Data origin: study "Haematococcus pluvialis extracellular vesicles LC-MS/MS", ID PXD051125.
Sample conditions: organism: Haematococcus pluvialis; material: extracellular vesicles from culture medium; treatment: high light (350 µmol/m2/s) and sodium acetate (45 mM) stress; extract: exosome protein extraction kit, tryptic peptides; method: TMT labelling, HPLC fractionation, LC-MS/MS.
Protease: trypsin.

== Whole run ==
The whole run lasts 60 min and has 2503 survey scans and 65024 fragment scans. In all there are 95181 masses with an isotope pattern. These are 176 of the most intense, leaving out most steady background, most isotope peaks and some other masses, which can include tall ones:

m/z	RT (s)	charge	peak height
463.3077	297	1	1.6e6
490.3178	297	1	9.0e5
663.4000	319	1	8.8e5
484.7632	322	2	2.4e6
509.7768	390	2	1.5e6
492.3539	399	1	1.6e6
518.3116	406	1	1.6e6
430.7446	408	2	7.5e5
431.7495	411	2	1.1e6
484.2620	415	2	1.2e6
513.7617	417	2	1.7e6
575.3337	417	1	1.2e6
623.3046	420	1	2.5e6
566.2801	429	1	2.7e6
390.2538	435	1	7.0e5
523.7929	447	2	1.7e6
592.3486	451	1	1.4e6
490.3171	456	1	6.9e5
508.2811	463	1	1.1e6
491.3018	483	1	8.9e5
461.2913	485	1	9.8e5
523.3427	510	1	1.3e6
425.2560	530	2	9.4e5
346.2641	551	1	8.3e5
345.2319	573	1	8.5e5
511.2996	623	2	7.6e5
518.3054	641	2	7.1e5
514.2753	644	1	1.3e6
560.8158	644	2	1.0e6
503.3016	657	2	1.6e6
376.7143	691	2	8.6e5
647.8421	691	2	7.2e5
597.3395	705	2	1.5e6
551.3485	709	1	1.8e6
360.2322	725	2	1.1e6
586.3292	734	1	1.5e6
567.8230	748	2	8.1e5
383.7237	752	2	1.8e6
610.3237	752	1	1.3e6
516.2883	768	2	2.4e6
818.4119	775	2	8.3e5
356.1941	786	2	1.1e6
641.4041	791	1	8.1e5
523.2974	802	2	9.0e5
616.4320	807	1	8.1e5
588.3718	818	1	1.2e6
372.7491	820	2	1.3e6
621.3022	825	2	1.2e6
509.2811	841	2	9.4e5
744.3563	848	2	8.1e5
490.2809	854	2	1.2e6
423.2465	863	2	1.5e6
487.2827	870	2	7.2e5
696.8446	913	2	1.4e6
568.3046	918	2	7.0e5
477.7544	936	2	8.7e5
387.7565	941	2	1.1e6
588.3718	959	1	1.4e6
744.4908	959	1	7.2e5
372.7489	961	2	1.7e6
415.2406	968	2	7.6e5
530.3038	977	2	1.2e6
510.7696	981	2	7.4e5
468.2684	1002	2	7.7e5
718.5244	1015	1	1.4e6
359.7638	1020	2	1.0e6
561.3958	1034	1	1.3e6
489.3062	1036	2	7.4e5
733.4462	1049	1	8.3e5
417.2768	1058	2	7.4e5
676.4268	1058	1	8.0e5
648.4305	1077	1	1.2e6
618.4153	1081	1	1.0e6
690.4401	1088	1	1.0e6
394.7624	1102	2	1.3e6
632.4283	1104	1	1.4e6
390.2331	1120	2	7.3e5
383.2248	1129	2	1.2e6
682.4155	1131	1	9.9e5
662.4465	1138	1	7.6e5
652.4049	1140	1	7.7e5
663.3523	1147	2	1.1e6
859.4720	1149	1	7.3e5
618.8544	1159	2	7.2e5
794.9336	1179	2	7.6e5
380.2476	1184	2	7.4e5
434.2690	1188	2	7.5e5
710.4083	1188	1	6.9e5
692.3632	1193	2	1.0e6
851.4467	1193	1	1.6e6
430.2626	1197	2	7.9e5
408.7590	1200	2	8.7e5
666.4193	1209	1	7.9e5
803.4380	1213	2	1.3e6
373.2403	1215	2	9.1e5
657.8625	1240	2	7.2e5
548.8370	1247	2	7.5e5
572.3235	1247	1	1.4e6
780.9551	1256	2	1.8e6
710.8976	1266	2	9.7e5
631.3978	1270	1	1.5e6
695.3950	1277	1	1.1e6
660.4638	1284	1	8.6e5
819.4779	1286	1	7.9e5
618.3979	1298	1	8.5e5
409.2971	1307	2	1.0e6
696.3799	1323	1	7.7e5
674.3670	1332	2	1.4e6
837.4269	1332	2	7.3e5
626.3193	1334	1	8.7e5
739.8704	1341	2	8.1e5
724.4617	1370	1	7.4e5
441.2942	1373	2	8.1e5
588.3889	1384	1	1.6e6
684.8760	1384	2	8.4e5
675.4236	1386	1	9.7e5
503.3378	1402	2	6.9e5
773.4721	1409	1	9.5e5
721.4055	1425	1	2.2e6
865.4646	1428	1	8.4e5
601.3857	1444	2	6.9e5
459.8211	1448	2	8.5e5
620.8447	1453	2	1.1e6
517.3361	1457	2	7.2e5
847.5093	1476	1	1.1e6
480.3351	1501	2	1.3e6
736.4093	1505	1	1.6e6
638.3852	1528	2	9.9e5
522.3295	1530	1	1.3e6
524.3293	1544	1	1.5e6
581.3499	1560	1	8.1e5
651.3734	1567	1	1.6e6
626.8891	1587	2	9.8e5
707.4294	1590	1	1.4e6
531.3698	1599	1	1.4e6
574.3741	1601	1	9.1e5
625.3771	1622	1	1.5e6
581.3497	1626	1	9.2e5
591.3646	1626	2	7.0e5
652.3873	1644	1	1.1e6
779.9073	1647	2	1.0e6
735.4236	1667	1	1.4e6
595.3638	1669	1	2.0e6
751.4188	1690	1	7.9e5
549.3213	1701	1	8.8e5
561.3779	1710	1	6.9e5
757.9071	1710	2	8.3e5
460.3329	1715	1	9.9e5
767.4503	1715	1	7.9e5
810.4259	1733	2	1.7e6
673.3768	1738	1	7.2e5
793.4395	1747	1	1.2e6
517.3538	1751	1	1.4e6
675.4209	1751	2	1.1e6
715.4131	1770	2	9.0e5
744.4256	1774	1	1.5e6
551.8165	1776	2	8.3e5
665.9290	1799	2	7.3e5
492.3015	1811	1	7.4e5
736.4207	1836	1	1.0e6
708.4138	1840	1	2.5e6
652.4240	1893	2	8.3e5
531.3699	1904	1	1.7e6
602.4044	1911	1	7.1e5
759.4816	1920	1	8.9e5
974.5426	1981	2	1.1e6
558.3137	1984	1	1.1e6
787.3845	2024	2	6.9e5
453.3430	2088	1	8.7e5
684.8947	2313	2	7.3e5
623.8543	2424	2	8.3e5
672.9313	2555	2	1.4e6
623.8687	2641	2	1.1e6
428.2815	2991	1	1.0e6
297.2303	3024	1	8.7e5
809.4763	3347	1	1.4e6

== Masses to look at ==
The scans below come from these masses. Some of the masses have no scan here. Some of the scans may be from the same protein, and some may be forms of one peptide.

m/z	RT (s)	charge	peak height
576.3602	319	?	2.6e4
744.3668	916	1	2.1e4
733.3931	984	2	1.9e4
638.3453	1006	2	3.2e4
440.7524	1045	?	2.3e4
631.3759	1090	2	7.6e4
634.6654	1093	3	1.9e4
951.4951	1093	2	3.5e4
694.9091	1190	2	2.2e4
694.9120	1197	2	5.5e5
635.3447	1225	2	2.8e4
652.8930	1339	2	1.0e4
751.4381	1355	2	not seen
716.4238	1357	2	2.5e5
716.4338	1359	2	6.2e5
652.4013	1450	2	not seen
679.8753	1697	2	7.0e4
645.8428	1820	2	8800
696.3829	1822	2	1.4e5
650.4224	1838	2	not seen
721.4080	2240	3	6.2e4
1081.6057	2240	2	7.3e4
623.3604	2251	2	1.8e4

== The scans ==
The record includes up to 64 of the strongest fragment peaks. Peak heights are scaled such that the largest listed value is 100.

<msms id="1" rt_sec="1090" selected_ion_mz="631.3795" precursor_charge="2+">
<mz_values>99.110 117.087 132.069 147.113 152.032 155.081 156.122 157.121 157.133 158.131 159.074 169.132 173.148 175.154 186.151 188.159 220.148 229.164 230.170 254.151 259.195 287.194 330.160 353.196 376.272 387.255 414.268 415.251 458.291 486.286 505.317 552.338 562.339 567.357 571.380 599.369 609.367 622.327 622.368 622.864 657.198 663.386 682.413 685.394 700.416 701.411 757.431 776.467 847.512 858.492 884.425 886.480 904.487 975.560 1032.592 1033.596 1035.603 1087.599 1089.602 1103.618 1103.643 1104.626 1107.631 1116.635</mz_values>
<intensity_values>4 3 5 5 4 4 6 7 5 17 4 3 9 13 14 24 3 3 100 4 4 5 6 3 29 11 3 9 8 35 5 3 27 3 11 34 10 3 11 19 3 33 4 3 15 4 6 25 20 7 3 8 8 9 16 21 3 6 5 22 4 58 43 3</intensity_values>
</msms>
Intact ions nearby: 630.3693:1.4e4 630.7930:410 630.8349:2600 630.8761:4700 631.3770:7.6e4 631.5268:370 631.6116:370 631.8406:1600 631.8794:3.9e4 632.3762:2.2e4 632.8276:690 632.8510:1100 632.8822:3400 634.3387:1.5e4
Peak assignments: 230.170 (cleaved tag), 259.195 (a1), 287.194 (b1), 376.272 (y1), 387.255 (a2), 415.251 (b2), 458.291 (a3), 486.286 (b3), 505.317 (y2), 562.339 (y3), 599.369 (b4), 622.368 (parent-H2O(2+)), 622.864 (parent-NH3(2+)), 663.386 (y4), 682.413 (b5-H2O), 700.416 (b5), 757.431 (b6), 776.467 (y5), 847.512 (y6), 886.480 (b7), 975.560 (y7)
Suggested sequence: [TMT6plex]-GQALTGEK[TMT6plex]
Est. probability: 99%

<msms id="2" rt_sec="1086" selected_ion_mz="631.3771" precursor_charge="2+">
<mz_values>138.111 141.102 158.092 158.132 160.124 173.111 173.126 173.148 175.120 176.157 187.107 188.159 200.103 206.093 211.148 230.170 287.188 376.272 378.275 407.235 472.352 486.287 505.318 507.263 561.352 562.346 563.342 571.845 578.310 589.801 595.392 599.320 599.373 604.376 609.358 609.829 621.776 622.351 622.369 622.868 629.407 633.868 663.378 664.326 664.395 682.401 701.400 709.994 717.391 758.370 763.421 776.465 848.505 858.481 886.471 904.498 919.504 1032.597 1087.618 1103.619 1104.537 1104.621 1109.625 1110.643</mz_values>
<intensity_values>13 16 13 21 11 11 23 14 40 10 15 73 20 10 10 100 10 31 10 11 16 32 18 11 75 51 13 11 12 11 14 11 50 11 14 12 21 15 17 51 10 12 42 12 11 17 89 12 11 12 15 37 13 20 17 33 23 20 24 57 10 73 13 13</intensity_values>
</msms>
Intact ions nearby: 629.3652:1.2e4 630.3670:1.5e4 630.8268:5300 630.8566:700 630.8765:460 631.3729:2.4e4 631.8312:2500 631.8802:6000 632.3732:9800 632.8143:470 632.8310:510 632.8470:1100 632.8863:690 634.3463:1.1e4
The same precursor as scan 1 and at about the same time. The peaks in common include scan 1's b3, b4, b7, y1, y2, y3, y4 and y5.
Peak assignments: 230.170 (cleaved tag), 287.188 (b1), 376.272 (y1), 486.287 (b3), 505.318 (y2), 562.346 (y3), 599.373 (b4), 622.369 (parent-H2O(2+)), 622.868 (parent-NH3(2+)), 663.378 (y4), 682.401 (b5-H2O), 776.465 (y5), 858.481 (a7), 886.471 (b7)
Suggested sequence: [TMT6plex]-GQALTGEK[TMT6plex]
Est. probability: 98%

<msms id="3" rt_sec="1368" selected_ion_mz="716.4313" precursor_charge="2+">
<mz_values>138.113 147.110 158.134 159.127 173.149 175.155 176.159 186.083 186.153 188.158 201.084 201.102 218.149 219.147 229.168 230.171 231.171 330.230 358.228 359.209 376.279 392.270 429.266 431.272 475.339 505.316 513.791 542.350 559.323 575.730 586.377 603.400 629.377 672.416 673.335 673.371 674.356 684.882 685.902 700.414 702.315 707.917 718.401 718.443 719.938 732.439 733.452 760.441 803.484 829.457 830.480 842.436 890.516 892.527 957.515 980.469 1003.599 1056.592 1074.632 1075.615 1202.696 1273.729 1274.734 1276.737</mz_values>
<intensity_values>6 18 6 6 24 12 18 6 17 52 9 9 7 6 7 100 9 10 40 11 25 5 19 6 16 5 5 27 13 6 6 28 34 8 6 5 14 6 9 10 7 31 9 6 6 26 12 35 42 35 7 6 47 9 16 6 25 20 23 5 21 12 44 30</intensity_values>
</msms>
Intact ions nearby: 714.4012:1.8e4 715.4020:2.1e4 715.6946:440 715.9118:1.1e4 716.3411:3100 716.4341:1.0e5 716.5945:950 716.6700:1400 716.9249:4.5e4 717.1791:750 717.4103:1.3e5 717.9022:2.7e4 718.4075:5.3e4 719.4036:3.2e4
Peak assignments: 201.084 (internal-AE), 230.171 (cleaved tag), 330.230 (a1), 358.228 (b1), 376.279 (y1), 429.266 (b2), 475.339 (y2), 542.350 (b3), 586.377 (y3-NH3), 603.400 (y3), 629.377 (b4), 700.414 (b5), 707.917 (parent-NH3(2+)), 732.439 (y4), 803.484 (y5), 829.457 (b6), 890.516 (y6), 957.515 (b7), 1003.599 (y7), 1056.592 (b8), 1074.632 (y8)
Suggested sequence: [TMT6plex]-QALSAEQVK[TMT6plex]
Est. probability: 99%

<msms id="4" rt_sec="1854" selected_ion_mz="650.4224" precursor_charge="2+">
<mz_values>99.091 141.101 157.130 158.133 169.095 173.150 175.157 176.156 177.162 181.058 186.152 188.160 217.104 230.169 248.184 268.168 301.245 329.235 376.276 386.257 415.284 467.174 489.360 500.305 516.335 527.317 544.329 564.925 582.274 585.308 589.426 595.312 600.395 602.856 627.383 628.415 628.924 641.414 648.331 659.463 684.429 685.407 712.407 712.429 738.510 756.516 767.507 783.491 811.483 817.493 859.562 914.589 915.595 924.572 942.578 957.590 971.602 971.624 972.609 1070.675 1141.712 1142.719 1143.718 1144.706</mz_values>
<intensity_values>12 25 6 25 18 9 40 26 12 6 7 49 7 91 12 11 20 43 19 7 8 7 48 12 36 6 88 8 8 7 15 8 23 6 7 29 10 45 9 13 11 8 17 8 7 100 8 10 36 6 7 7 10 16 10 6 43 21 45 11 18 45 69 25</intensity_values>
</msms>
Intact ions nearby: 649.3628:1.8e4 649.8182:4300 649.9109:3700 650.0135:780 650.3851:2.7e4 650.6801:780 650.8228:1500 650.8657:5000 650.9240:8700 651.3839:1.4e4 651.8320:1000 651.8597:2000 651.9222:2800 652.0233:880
Peak assignments: 230.169 (cleaved tag), 268.168 (internal-PAV), 301.245 (a1), 329.235 (b1), 376.276 (y1), 386.257 (b2), 415.284 (a3), 489.360 (y2), 516.335 (a4), 544.329 (b4), 641.414 (parent-H2O(2+)), 659.463 (y4), 712.429 (b6), 756.516 (y5), 783.491 (a7), 811.483 (b7), 914.589 (y7), 924.572 (b8), 971.602 (y8), 972.609 (y8 M+1)
Suggested sequence: [TMT6plex]-VGGTPAVLK[TMT6plex]
Est. probability: 99%

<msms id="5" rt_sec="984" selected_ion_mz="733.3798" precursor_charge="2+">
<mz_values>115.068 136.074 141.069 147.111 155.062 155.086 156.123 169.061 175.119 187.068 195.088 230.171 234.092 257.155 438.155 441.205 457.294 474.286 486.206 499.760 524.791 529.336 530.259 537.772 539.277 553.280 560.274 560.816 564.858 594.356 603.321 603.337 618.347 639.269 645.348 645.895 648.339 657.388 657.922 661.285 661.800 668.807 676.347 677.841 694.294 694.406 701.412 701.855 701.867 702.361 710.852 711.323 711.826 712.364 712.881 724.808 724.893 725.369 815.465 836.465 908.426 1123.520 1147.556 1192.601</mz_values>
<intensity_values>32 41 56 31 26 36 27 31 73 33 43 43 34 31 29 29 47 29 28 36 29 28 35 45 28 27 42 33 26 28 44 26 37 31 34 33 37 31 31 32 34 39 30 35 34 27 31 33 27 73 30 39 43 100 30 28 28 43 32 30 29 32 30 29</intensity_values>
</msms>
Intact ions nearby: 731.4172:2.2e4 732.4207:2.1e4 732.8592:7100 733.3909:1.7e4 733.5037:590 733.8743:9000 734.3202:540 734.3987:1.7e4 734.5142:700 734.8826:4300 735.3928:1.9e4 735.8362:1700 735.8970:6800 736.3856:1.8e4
Peak assignments: 136.074 (Imm-Y), 175.119 (y1), 230.171 (cleaved tag), 560.274 (y5), 908.426 (y8), 1123.520 (y10)
Suggested sequence: [TMT6plex]-ISQYNAQGEAR
Est. probability: 45%

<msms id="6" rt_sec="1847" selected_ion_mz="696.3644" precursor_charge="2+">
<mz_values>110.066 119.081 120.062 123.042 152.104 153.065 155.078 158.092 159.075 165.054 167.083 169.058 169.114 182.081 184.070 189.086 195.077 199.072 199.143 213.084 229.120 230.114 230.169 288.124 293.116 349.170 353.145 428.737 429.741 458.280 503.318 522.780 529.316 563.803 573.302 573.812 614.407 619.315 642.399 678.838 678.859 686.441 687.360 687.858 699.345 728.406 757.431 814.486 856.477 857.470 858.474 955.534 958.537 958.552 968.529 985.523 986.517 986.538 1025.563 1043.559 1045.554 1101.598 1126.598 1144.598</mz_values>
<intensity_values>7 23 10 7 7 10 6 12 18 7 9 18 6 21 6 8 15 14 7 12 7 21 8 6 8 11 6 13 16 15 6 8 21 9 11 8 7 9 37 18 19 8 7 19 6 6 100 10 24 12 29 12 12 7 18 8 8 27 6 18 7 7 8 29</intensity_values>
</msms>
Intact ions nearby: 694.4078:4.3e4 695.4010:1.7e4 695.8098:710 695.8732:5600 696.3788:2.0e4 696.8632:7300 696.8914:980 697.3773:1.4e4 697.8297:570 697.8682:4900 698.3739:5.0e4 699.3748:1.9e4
Peak assignments: 159.075 (internal-GT), 230.114 (y2-H2O), 230.169 (cleaved tag), 349.170 (y3), 458.280 (b2), 529.316 (b3), 614.407 (a4), 642.399 (b4), 687.360 (parent-H2O(2+)), 687.858 (parent-NH3(2+)), 757.431 (b5), 858.474 (b6), 958.537 (a7), 968.529 (b7-H2O), 986.538 (b7), 1043.559 (b8), 1126.598 (b9-H2O), 1144.598 (b9)
Suggested sequence: [TMT6plex]-DLALDTQGTQT
Est. probability: 99%

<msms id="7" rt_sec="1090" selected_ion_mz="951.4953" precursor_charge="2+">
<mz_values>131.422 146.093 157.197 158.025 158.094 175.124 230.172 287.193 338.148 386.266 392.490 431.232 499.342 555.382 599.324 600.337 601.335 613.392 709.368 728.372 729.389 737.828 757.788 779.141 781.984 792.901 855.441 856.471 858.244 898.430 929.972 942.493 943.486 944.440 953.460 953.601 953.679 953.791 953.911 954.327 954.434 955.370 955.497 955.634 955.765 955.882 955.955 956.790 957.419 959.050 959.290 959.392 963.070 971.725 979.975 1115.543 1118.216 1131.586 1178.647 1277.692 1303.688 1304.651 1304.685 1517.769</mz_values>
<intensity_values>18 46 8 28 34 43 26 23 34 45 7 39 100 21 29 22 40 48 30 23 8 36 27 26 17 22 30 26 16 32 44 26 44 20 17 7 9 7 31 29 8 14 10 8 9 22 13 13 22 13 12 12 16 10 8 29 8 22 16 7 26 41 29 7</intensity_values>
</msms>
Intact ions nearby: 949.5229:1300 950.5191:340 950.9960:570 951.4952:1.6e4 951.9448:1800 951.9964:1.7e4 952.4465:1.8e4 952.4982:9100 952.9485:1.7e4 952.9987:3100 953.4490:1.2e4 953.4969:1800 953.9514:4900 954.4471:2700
Peak assignments: 158.094 (y1-NH3), 230.172 (cleaved tag), 287.193 (b1), 386.266 (b2), 431.232 (y3), 499.342 (b3), 599.324 (y5), 613.392 (b5), 856.471 (b8-H2O), 942.493 (parent-H2O(2+)), 1115.543 (y10), 1303.688 (b12), 1304.685 (b12 M+1)
Suggested sequence: [TMT6plex]-GVLGGSSSATEQPAQQR
Est. probability: 90%

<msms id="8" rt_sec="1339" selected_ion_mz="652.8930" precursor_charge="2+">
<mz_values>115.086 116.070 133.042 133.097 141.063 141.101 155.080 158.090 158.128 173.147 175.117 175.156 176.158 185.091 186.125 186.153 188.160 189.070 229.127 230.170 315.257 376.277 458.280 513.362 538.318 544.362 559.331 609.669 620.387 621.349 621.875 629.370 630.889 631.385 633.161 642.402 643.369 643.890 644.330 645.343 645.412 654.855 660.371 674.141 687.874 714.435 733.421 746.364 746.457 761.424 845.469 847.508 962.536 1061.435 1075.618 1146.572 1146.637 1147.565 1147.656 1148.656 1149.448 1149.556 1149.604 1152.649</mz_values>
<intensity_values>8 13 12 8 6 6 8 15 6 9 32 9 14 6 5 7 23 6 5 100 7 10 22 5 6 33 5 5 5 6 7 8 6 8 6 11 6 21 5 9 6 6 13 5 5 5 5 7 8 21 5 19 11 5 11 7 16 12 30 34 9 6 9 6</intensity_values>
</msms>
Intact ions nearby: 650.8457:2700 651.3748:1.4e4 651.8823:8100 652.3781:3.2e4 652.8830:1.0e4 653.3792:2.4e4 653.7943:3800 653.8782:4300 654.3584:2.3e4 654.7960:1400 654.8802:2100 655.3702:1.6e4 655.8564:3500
Peak assignments: 230.170 (cleaved tag), 315.257 (a1), 376.277 (y1), 458.280 (b2), 544.362 (y3), 559.331 (b3), 643.890 (parent-H2O(2+)), 645.412 (y4), 660.371 (b4), 746.457 (y5), 761.424 (b5), 847.508 (y6), 962.536 (y7)
Suggested sequence: [TMT6plex]-IDTTTPAK[TMT6plex]
Est. probability: 85%

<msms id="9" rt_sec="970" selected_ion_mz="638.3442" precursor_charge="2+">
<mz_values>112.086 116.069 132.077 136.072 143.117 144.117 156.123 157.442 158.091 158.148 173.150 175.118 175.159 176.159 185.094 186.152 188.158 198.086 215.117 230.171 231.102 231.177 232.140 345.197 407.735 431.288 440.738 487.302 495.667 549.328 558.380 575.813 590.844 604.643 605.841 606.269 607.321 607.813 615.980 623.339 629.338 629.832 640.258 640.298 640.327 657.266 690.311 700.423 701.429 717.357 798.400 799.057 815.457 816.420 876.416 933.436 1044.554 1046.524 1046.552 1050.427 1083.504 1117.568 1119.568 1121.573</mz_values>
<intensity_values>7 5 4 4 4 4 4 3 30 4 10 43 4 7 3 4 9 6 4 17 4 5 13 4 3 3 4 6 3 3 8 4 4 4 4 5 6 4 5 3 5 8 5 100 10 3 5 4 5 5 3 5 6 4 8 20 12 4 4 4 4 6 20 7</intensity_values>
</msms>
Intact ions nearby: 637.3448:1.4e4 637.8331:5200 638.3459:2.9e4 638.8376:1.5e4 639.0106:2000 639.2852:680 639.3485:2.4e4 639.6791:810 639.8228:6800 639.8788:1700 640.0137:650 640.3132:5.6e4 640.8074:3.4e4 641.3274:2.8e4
Peak assignments: 112.086 (Imm-R-NH3), 158.091 (y1-NH3), 175.118 (y1), 215.117 (y2-NH3), 230.171 (cleaved tag), 232.140 (y2), 487.302 (b3), 629.338 (parent-H2O(2+)), 629.832 (parent-NH3(2+)), 690.311 (y6), 700.423 (b5), 876.416 (y8), 933.436 (y9), 1044.554 (b8)
Suggested sequence: [TMT6plex]-LGSVNNTEGR
Est. probability: 85%

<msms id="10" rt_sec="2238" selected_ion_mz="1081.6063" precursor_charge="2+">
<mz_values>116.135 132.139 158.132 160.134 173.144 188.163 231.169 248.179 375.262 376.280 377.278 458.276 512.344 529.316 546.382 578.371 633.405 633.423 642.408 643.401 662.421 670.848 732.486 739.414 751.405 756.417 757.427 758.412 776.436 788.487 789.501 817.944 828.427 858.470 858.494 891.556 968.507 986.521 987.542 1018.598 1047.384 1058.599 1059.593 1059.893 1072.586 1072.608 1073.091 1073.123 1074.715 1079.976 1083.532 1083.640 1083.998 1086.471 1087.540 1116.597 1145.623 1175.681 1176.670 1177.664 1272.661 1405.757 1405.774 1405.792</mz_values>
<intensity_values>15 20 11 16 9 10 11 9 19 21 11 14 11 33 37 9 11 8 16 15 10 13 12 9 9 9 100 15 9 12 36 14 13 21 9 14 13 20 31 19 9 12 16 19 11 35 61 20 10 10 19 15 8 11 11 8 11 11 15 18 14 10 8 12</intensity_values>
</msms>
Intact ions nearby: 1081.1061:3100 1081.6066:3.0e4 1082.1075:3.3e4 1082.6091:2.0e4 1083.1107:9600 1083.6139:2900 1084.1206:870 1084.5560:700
Compared with scan 6, this peptide measures about 770.48 Da heavier. Shared peaks include scan 6's b2, b3, b4, b5, b6 and b7.
Peak assignments: 376.280 (y1), 458.276 (b2), 529.316 (b3), 546.382 (y3), 633.405 (y4), 642.408 (b4), 732.486 (y5), 739.414 (b5-H2O), 757.427 (b5), 789.501 (y6), 858.470 (b6), 968.507 (b7-H2O), 986.521 (b7), 1018.598 (y8), 1072.608 (parent-H2O(2+)), 1073.091 (parent-NH3(2+)), 1176.670 (y10), 1177.664 (y10 M+1), 1272.661 (b10), 1405.792 (y12)
Suggested sequence: [TMT6plex]-DLALDTQGTQTGVSGLK[TMT6plex]
Est. probability: 99%

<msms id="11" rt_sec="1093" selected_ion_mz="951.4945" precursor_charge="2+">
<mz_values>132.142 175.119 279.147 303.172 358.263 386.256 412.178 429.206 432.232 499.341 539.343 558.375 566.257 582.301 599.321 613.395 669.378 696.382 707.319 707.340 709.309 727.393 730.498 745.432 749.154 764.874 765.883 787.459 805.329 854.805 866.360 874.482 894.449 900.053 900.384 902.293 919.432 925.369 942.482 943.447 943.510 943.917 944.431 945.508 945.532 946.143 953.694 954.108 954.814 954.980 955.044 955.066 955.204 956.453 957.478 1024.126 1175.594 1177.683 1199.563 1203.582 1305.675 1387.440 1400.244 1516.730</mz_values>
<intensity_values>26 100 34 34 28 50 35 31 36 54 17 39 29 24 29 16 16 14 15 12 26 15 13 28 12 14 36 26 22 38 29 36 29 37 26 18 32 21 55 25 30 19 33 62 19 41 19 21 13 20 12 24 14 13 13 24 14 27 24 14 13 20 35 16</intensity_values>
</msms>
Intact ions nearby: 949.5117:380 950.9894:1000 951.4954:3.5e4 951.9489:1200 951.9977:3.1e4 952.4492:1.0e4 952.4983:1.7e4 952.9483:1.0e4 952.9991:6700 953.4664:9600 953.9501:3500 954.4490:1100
Same precursor as scan 7 and at about the same time. Recurring here: that scan's b2, b3, b5 and y5.
Peak assignments: 175.119 (y1), 303.172 (y2), 358.263 (a2), 386.256 (b2), 499.341 (b3), 582.301 (y5-NH3), 599.321 (y5), 613.395 (b5), 727.393 (y6), 787.459 (b7), 874.482 (b8), 942.482 (parent-H2O(2+)), 945.532 (b9), 957.478 (y8), 1175.594 (b11), 1516.730 (y15)
Suggested sequence: [TMT6plex]-GVLGGSSSATEQPAQQR
Est. probability: 99%

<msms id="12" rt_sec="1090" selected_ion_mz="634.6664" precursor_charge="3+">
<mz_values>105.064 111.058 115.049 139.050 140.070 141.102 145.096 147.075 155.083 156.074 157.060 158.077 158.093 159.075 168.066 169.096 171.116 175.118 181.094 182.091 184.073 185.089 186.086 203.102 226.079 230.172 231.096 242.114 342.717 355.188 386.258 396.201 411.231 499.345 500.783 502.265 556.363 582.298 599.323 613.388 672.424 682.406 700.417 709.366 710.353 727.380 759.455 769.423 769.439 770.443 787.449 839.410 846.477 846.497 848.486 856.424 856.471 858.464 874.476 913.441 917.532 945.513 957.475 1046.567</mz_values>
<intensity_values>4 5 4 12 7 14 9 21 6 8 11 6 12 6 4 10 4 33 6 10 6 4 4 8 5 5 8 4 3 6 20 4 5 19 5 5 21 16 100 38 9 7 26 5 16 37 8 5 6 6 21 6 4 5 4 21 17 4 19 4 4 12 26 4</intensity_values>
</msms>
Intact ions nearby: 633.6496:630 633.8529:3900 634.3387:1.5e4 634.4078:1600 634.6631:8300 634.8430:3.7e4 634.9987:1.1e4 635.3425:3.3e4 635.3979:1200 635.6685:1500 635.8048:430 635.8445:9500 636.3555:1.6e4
The same neutral mass as scan 7, in a different charge state and at about the same time. Recurring here: scan 7's b2, b3, b5 and y5.
Peak assignments: 115.049 (internal-GG), 141.102 (internal-PA-CO), 158.093 (y1-NH3), 159.075 (internal-SA), 169.096 (internal-PA), 175.118 (y1), 203.102 (internal-TE-CO), 231.096 (internal-TE), 386.258 (b2), 499.345 (b3), 502.265 (y4), 556.363 (b4), 582.298 (y5-NH3), 599.323 (y5), 613.388 (b5), 672.424 (a6), 682.406 (b6-H2O), 700.417 (b6), 710.353 (y6-NH3), 727.380 (y6), 759.455 (a7), 769.439 (b7-H2O), 787.449 (b7), 839.410 (y7-NH3), 856.424 (y7), 856.471 (b8-H2O), 874.476 (b8), 945.513 (b9), 957.475 (y8), 1046.567 (b10)
Suggested sequence: [TMT6plex]-GVLGGSSSATEQPAQQR
Est. probability: 99%

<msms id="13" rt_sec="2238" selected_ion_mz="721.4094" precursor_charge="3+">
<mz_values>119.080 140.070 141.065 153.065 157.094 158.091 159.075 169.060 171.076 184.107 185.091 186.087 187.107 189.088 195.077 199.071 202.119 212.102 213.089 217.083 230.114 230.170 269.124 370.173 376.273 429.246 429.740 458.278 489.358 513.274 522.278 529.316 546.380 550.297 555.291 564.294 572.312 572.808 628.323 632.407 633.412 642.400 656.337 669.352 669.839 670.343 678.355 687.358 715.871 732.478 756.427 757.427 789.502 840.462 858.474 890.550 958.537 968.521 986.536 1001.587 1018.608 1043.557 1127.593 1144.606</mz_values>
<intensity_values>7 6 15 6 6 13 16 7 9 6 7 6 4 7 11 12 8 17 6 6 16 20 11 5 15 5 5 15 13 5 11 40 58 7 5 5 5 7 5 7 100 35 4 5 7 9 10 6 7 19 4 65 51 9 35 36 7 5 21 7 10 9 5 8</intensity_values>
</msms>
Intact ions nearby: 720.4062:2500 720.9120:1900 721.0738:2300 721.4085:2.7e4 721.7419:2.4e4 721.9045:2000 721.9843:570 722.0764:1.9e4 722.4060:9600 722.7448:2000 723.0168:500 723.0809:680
Same neutral mass as scan 10, at another charge and at about the same time. Shared peaks include scan 10's b6, b7, y1, y3, y4, y5, y6 and y8.
Peak assignments: 141.065 (internal-GT-H2O), 158.091 (internal-QG-CO), 159.075 (internal-GT), 186.087 (internal-QG), 187.107 (internal-VS), 189.088 (internal-DT-CO), 199.071 (internal-DT-H2O), 202.119 (internal-TQ-CO), 212.102 (internal-TQ-H2O), 217.083 (internal-DT), 230.114 (internal-TQ), 230.170 (cleaved tag), 376.273 (y1), 458.278 (b2), 489.358 (y2), 529.316 (b3), 546.380 (y3), 633.412 (y4), 642.400 (b4), 732.478 (y5), 757.427 (b5), 789.502 (y6), 840.462 (b6-H2O), 858.474 (b6), 890.550 (y7), 958.537 (a7), 968.521 (b7-H2O), 986.536 (b7), 1001.587 (y8-NH3), 1018.608 (y8), 1043.557 (b8), 1144.606 (b9)
Suggested sequence: [TMT6plex]-DLALDTQGTQTGVSGLK[TMT6plex]
Est. probability: 99%

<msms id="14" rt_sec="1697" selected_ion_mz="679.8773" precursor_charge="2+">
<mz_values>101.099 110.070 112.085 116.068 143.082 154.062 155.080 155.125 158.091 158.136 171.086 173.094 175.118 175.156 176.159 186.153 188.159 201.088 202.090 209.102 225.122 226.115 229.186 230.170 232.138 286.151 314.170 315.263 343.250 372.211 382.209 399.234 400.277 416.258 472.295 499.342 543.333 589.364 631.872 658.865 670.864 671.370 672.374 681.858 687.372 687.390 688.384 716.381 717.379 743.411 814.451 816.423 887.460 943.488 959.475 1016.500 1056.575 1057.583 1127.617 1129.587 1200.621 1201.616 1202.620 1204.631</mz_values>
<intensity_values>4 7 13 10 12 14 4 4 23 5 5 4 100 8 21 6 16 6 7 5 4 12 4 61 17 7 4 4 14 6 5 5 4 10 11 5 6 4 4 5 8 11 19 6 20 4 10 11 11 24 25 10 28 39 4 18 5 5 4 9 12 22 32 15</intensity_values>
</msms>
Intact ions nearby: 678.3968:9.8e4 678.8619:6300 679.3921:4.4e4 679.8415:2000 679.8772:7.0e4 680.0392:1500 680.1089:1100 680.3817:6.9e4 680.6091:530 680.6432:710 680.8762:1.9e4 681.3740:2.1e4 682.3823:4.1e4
Peak assignments: 112.085 (Imm-R-NH3), 143.082 (internal-AA), 158.091 (y1-NH3), 175.118 (y1), 201.088 (internal-EA), 230.170 (cleaved tag), 286.151 (y2-NH3), 314.170 (internal-AEL), 315.263 (a1), 343.250 (b1), 399.234 (y3-NH3), 416.258 (y3), 472.295 (b2), 543.333 (b3), 670.864 (parent-H2O(2+)), 671.370 (parent-NH3(2+)), 672.374 (b4), 687.372 (y6), 743.411 (b5), 814.451 (b6), 816.423 (y7), 887.460 (y8), 943.488 (b7), 1016.500 (y9), 1056.575 (b8), 1057.583 (b8 M+1)
Suggested sequence: [TMT6plex]-LEAEAAELQR
Est. probability: 99%

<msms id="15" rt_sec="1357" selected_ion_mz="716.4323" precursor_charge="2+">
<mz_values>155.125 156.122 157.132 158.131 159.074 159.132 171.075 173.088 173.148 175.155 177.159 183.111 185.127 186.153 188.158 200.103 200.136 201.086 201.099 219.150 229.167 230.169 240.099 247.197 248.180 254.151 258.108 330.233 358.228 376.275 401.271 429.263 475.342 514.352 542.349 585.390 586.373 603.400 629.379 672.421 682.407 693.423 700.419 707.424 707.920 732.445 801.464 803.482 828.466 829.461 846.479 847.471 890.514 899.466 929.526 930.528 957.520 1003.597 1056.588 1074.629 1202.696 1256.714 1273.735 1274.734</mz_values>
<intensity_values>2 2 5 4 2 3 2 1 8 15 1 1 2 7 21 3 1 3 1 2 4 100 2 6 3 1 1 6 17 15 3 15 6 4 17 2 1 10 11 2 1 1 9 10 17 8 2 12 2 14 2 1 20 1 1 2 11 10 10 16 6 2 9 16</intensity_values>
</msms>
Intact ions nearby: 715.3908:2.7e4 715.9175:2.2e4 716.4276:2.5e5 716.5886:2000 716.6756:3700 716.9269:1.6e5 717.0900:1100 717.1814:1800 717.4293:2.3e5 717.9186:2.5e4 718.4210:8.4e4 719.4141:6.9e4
The same precursor as scan 3 and at about the same time. Recurring here: scan 3's y1, y2, y3, y4, y5, y6, y7 and y8.
Peak assignments: 157.132 (internal-AL-CO), 159.074 (internal-SA), 185.127 (internal-AL), 201.086 (internal-AE), 230.169 (cleaved tag), 240.099 (internal-EQ-H2O), 258.108 (internal-EQ), 330.233 (a1), 358.228 (b1), 376.275 (y1), 401.271 (a2), 429.263 (b2), 475.342 (y2), 514.352 (a3), 542.349 (b3), 585.390 (y3-H2O), 586.373 (y3-NH3), 603.400 (y3), 629.379 (b4), 672.421 (a5), 682.407 (b5-H2O), 700.419 (b5), 707.424 (parent-H2O(2+)), 707.920 (parent-NH3(2+)), 732.445 (y4), 801.464 (a6), 803.482 (y5), 829.461 (b6), 890.514 (y6), 929.526 (a7), 957.520 (b7), 1003.597 (y7), 1056.588 (b8), 1074.629 (y8)
Suggested sequence: [TMT6plex]-QALSAEQVK[TMT6plex]
Est. probability: 99%

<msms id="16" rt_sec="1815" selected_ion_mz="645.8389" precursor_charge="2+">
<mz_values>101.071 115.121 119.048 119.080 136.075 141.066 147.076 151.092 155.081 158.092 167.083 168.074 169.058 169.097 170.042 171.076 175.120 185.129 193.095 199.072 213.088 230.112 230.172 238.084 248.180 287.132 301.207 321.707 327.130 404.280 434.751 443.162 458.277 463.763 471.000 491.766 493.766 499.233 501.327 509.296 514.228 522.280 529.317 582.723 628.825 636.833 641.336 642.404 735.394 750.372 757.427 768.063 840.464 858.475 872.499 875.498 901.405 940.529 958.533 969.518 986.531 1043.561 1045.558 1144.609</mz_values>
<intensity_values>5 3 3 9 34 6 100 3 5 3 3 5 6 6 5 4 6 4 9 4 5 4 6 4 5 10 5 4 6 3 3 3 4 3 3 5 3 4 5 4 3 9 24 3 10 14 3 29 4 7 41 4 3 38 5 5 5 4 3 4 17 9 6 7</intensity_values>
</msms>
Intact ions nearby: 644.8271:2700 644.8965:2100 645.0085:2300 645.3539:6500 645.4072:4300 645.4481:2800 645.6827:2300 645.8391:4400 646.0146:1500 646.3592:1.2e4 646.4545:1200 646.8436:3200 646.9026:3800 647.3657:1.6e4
Compared with scan 6, this peptide measures about 101.05 Da lighter. Recurring here: that scan's b2, b3, b4, b5, b6, b7, b8 and b9.
Peak assignments: 101.071 (Imm-Q), 147.076 (y1), 185.129 (internal-LA), 230.112 (y2-H2O), 287.132 (y3-H2O), 458.277 (b2), 529.317 (b3), 636.833 (parent-H2O(2+)), 642.404 (b4), 757.427 (b5), 840.464 (b6-H2O), 858.475 (b6), 958.533 (a7), 986.531 (b7), 1043.561 (b8), 1144.609 (b9)
Suggested sequence: [TMT6plex]-DLALDTQGTQ
Est. probability: 99%

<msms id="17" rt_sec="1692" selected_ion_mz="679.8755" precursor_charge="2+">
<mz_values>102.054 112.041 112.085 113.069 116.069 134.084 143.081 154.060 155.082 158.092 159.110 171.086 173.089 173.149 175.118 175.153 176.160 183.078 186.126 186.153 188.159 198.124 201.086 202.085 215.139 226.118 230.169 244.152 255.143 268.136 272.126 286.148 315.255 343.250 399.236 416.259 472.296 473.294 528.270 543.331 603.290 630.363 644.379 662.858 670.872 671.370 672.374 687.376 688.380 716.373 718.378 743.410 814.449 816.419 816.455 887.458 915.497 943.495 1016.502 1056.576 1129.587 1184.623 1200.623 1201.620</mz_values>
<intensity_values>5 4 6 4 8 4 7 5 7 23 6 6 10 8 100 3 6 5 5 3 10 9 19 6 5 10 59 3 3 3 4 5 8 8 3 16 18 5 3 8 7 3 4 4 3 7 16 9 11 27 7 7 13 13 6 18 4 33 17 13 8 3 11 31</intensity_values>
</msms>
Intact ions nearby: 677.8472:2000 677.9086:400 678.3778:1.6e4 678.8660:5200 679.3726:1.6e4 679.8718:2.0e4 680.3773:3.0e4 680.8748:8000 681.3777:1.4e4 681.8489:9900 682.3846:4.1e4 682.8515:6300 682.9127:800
The same precursor as scan 14 and at about the same time. The peaks in common include that scan's b7, b8, y1, y3, y6, y7, y8 and y9.
Peak assignments: 102.054 (Imm-E), 112.085 (Imm-R-NH3), 143.081 (internal-AA), 158.092 (y1-NH3), 175.118 (y1), 201.086 (internal-EA), 230.169 (cleaved tag), 286.148 (y2-NH3), 315.255 (a1), 343.250 (b1), 399.236 (y3-NH3), 416.259 (y3), 472.296 (b2), 528.270 (y4-NH3), 543.331 (b3), 644.379 (a4), 670.872 (parent-H2O(2+)), 671.370 (parent-NH3(2+)), 672.374 (b4), 687.376 (y6), 743.410 (b5), 814.449 (b6), 816.419 (y7), 887.458 (y8), 915.497 (a7), 943.495 (b7), 1016.502 (y9), 1056.576 (b8), 1184.623 (b9)
Suggested sequence: [TMT6plex]-LEAEAAELQR
Est. probability: 99%

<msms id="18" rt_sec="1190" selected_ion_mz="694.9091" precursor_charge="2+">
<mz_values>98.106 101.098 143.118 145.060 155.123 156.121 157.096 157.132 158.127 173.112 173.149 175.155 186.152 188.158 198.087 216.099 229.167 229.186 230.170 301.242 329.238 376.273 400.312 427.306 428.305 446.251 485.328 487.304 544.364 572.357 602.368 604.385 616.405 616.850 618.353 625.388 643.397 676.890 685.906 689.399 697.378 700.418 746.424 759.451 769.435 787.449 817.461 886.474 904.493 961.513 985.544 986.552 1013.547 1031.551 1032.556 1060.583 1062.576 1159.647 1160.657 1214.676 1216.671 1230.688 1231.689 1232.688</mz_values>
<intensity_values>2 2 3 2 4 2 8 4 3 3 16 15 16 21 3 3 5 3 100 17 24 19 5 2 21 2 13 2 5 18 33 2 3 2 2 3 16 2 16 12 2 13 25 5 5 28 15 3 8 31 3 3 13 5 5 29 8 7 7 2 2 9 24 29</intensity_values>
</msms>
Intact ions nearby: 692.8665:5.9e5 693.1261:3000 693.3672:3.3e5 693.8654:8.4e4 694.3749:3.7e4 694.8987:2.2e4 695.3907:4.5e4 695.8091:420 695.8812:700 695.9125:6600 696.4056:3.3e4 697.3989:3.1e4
Peak assignments: 145.060 (internal-GS), 157.096 (internal-VG), 198.087 (internal-GSA-H2O), 216.099 (internal-GSA), 230.170 (cleaved tag), 301.242 (a1), 329.238 (b1), 376.273 (y1), 400.312 (a2), 428.305 (b2), 485.328 (b3), 487.304 (y2-H2O), 544.364 (a4), 572.357 (b4), 602.368 (y3), 625.388 (b5-H2O), 643.397 (b5), 685.906 (parent-H2O(2+)), 689.399 (y4), 700.418 (b6), 746.424 (y5), 759.451 (a7), 769.435 (b7-H2O), 787.449 (b7), 817.461 (y6), 886.474 (y7-H2O), 904.493 (y7), 961.513 (y8), 985.544 (a9), 986.552 (a9 M+1), 1013.547 (b9), 1060.583 (y9)
Suggested sequence: [TMT6plex]-VVGSAGSPEK[TMT6plex]
Est. probability: 99%

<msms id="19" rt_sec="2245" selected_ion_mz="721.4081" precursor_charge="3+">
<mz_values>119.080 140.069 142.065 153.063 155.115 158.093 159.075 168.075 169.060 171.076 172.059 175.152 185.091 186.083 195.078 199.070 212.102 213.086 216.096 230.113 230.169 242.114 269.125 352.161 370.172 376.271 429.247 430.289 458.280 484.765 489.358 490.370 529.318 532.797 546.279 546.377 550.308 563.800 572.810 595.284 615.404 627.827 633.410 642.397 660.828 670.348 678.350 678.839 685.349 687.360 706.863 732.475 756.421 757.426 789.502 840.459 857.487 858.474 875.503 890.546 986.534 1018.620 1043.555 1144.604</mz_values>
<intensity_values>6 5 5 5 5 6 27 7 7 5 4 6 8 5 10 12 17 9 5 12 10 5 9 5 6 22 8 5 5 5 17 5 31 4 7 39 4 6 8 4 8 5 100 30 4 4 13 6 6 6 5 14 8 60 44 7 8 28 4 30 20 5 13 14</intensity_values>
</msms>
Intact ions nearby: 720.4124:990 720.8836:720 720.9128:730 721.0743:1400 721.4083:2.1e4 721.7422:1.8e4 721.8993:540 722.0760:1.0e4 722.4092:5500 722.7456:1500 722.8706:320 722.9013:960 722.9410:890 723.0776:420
The same precursor as scan 13 and at about the same time. Shared peaks include that scan's y1, y2, y3, y4, y5, y6, y7 and y8.
Peak assignments: 159.075 (internal-GT), 212.102 (internal-TQ-H2O), 230.113 (internal-TQ), 230.169 (cleaved tag), 376.271 (y1), 430.289 (a2), 458.280 (b2), 489.358 (y2), 529.318 (b3), 546.377 (y3), 615.404 (y4-H2O), 633.410 (y4), 642.397 (b4), 732.475 (y5), 757.426 (b5), 789.502 (y6), 840.459 (b6-H2O), 858.474 (b6), 890.546 (y7), 986.534 (b7), 1018.620 (y8), 1043.555 (b8), 1144.604 (b9)
Suggested sequence: [TMT6plex]-DLALDTQGTQTGVSGLK[TMT6plex]
Est. probability: 99%

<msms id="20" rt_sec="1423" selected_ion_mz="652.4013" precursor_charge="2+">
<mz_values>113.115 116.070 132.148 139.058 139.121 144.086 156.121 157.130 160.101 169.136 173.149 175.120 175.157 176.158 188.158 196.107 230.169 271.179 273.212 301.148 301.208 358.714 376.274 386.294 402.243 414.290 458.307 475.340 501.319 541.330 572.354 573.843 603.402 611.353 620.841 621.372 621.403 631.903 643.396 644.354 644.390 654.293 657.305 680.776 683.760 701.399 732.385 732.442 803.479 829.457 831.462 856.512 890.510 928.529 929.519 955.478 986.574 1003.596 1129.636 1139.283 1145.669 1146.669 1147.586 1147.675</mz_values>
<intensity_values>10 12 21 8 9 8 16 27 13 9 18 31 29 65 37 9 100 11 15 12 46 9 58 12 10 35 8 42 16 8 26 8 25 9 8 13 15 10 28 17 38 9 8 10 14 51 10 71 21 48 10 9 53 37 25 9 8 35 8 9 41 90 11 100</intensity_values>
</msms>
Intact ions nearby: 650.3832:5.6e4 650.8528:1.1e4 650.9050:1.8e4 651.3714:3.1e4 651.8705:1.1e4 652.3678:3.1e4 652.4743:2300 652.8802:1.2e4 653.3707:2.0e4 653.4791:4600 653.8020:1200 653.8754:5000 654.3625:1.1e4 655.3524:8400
Against scan 3, the neutral mass is about 128.06 Da lighter. Shared peaks include that scan's y1, y2, y3, y4, y5, y6 and y7. Shifted by that mass: scan 3's b2 to 301.208 (b1 here), b3 to 414.290 (b2 here), b4 to 501.319 (b3 here), b5 to 572.354 (b4 here), b6 to 701.399 (b5 here).
Peak assignments: 230.169 (cleaved tag), 273.212 (a1), 301.208 (b1), 376.274 (y1), 386.294 (a2), 402.243 (y5(2+)), 414.290 (b2), 475.340 (y2), 501.319 (b3), 572.354 (b4), 603.402 (y3), 643.396 (parent-H2O(2+)), 701.399 (b5), 732.442 (y4), 803.479 (y5), 829.457 (b6), 890.510 (y6), 928.529 (b7), 986.574 (y7-NH3), 1003.596 (y7)
Suggested sequence: [TMT6plex]-ALSAEQVK[TMT6plex]
Est. probability: 99%

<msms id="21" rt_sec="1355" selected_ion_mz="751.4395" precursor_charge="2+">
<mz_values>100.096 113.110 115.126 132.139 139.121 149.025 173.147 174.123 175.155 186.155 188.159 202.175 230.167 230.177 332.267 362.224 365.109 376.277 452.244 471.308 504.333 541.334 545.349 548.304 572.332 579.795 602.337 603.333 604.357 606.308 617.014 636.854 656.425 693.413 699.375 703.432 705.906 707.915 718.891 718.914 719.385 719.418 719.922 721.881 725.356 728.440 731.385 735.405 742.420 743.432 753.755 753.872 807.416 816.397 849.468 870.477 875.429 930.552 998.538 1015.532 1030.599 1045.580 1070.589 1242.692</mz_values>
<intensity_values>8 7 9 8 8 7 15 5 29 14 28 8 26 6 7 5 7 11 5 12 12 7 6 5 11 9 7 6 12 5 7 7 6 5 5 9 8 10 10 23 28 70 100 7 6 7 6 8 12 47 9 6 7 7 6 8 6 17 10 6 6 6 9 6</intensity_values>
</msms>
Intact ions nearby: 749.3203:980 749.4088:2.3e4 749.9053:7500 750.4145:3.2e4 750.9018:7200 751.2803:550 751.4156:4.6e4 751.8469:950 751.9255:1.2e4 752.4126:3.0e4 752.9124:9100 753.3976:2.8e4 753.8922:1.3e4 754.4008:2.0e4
Peak assignments: 230.167 (cleaved tag), 376.277 (y1), 504.333 (y3), 572.332 (b3), 703.432 (y5), 870.477 (b7), 930.552 (y8), 998.538 (b8), 1045.580 (y9)
Suggested sequence: [TMT6plex]-VQDGGLAQAGK[TMT6plex]
Est. probability: 70%

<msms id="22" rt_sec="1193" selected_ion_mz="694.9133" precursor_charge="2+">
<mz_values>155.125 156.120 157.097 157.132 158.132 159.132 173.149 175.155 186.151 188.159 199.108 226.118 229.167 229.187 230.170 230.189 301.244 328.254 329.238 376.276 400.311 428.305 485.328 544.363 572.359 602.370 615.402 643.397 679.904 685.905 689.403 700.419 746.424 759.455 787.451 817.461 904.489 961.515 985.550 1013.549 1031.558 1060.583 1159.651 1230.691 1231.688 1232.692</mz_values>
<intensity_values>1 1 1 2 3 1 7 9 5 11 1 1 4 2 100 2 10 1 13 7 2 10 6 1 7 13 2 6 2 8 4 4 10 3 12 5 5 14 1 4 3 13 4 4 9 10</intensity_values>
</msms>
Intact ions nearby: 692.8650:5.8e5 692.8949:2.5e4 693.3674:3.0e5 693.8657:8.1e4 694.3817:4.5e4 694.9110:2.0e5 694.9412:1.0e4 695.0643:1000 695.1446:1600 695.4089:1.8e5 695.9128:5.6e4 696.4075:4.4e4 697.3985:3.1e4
The same precursor as scan 18 and at about the same time. Shared peaks include scan 18's y1, y3, y4, y5, y6, y7, y8 and y9.
Peak assignments: 157.097 (internal-VG), 230.170 (cleaved tag), 301.244 (a1), 329.238 (b1), 376.276 (y1), 400.311 (a2), 428.305 (b2), 485.328 (b3), 544.363 (a4), 572.359 (b4), 602.370 (y3), 615.402 (a5), 643.397 (b5), 685.905 (parent-H2O(2+)), 689.403 (y4), 700.419 (b6), 746.424 (y5), 759.455 (a7), 787.451 (b7), 817.461 (y6), 904.489 (y7), 961.515 (y8), 985.550 (a9), 1013.549 (b9), 1060.583 (y9)
Suggested sequence: [TMT6plex]-VVGSAGSPEK[TMT6plex]
Est. probability: 99%

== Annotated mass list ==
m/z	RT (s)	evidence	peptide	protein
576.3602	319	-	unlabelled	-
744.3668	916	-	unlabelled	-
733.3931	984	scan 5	[TMT6plex]-ISQYNAQGEAR (only a guess)	NADPH dependent alkenal/alkenone reductase (A0A699YTU6), if the peptide is right
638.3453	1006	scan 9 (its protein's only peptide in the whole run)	[TMT6plex]-LGSVNNTEGR	Uncharacterized protein (A0A699Z0M7) (rests on one peptide)
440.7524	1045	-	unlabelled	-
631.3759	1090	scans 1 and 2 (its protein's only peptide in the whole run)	[TMT6plex]-GQALTGEK[TMT6plex]	Nucleotide-diphospho-sugar transferase domain-containing protein (A0A699ZQ18) (rests on one peptide)
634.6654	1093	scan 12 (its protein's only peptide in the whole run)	[TMT6plex]-GVLGGSSSATEQPAQQR	DUF2012 domain-containing protein (A0A699YZK8) (rests on one peptide)
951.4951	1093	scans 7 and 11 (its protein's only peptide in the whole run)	[TMT6plex]-GVLGGSSSATEQPAQQR	DUF2012 domain-containing protein (A0A699YZK8) (rests on one peptide)
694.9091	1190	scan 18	[TMT6plex]-VVGSAGSPEK[TMT6plex]	NADPH dependent alkenal/alkenone reductase (A0A699YTU6)
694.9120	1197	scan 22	[TMT6plex]-VVGSAGSPEK[TMT6plex]	NADPH dependent alkenal/alkenone reductase (A0A699YTU6)
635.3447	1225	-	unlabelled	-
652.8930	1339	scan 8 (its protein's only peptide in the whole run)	[TMT6plex]-IDTTTPAK[TMT6plex]	Uncharacterized protein (A0A699Z7W3) (rests on one peptide)
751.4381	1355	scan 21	[TMT6plex]-VQDGGLAQAGK[TMT6plex] (uncertain)	NADPH dependent alkenal/alkenone reductase (A0A699YTU6), if the peptide is right
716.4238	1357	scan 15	[TMT6plex]-QALSAEQVK[TMT6plex]	NADPH dependent alkenal/alkenone reductase (A0A699YTU6)
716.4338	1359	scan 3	[TMT6plex]-QALSAEQVK[TMT6plex]	NADPH dependent alkenal/alkenone reductase (A0A699YTU6)
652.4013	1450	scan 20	[TMT6plex]-ALSAEQVK[TMT6plex]	NADPH dependent alkenal/alkenone reductase (A0A699YTU6)
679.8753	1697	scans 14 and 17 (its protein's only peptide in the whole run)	[TMT6plex]-LEAEAAELQR	ACB domain-containing protein (A0A6A0AFE3) (rests on one peptide)
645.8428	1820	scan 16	[TMT6plex]-DLALDTQGTQ	Ysc84 domain-containing protein (A0A699ZH05)
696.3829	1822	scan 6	[TMT6plex]-DLALDTQGTQT	Ysc84 domain-containing protein (A0A699ZH05)
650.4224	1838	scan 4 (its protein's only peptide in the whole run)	[TMT6plex]-VGGTPAVLK[TMT6plex]	dihydroxy-acid dehydratase (A0A699YWZ4) (rests on one peptide)
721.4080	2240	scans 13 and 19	[TMT6plex]-DLALDTQGTQTGVSGLK[TMT6plex]	Ysc84 domain-containing protein (A0A699ZH05)
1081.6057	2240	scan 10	[TMT6plex]-DLALDTQGTQTGVSGLK[TMT6plex]	Ysc84 domain-containing protein (A0A699ZH05)
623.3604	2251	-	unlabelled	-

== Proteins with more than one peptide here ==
- Scans 3, 15, 18, 20 and 22: 3 peptides of NADPH dependent alkenal/alkenone reductase (HaLaN_08392, A0A699YTU6, Haematococcus lacustris). These scans cover residues 103-111 and 184-193 of its 343 residues. Scans 5 and 21 may belong here too.
- Scans 6, 10, 13, 16 and 19: 3 peptides of Ysc84 domain-containing protein (HaLaN_18483, A0A699ZH05, Haematococcus lacustris). These scans cover residues 152-168 of its 238 residues.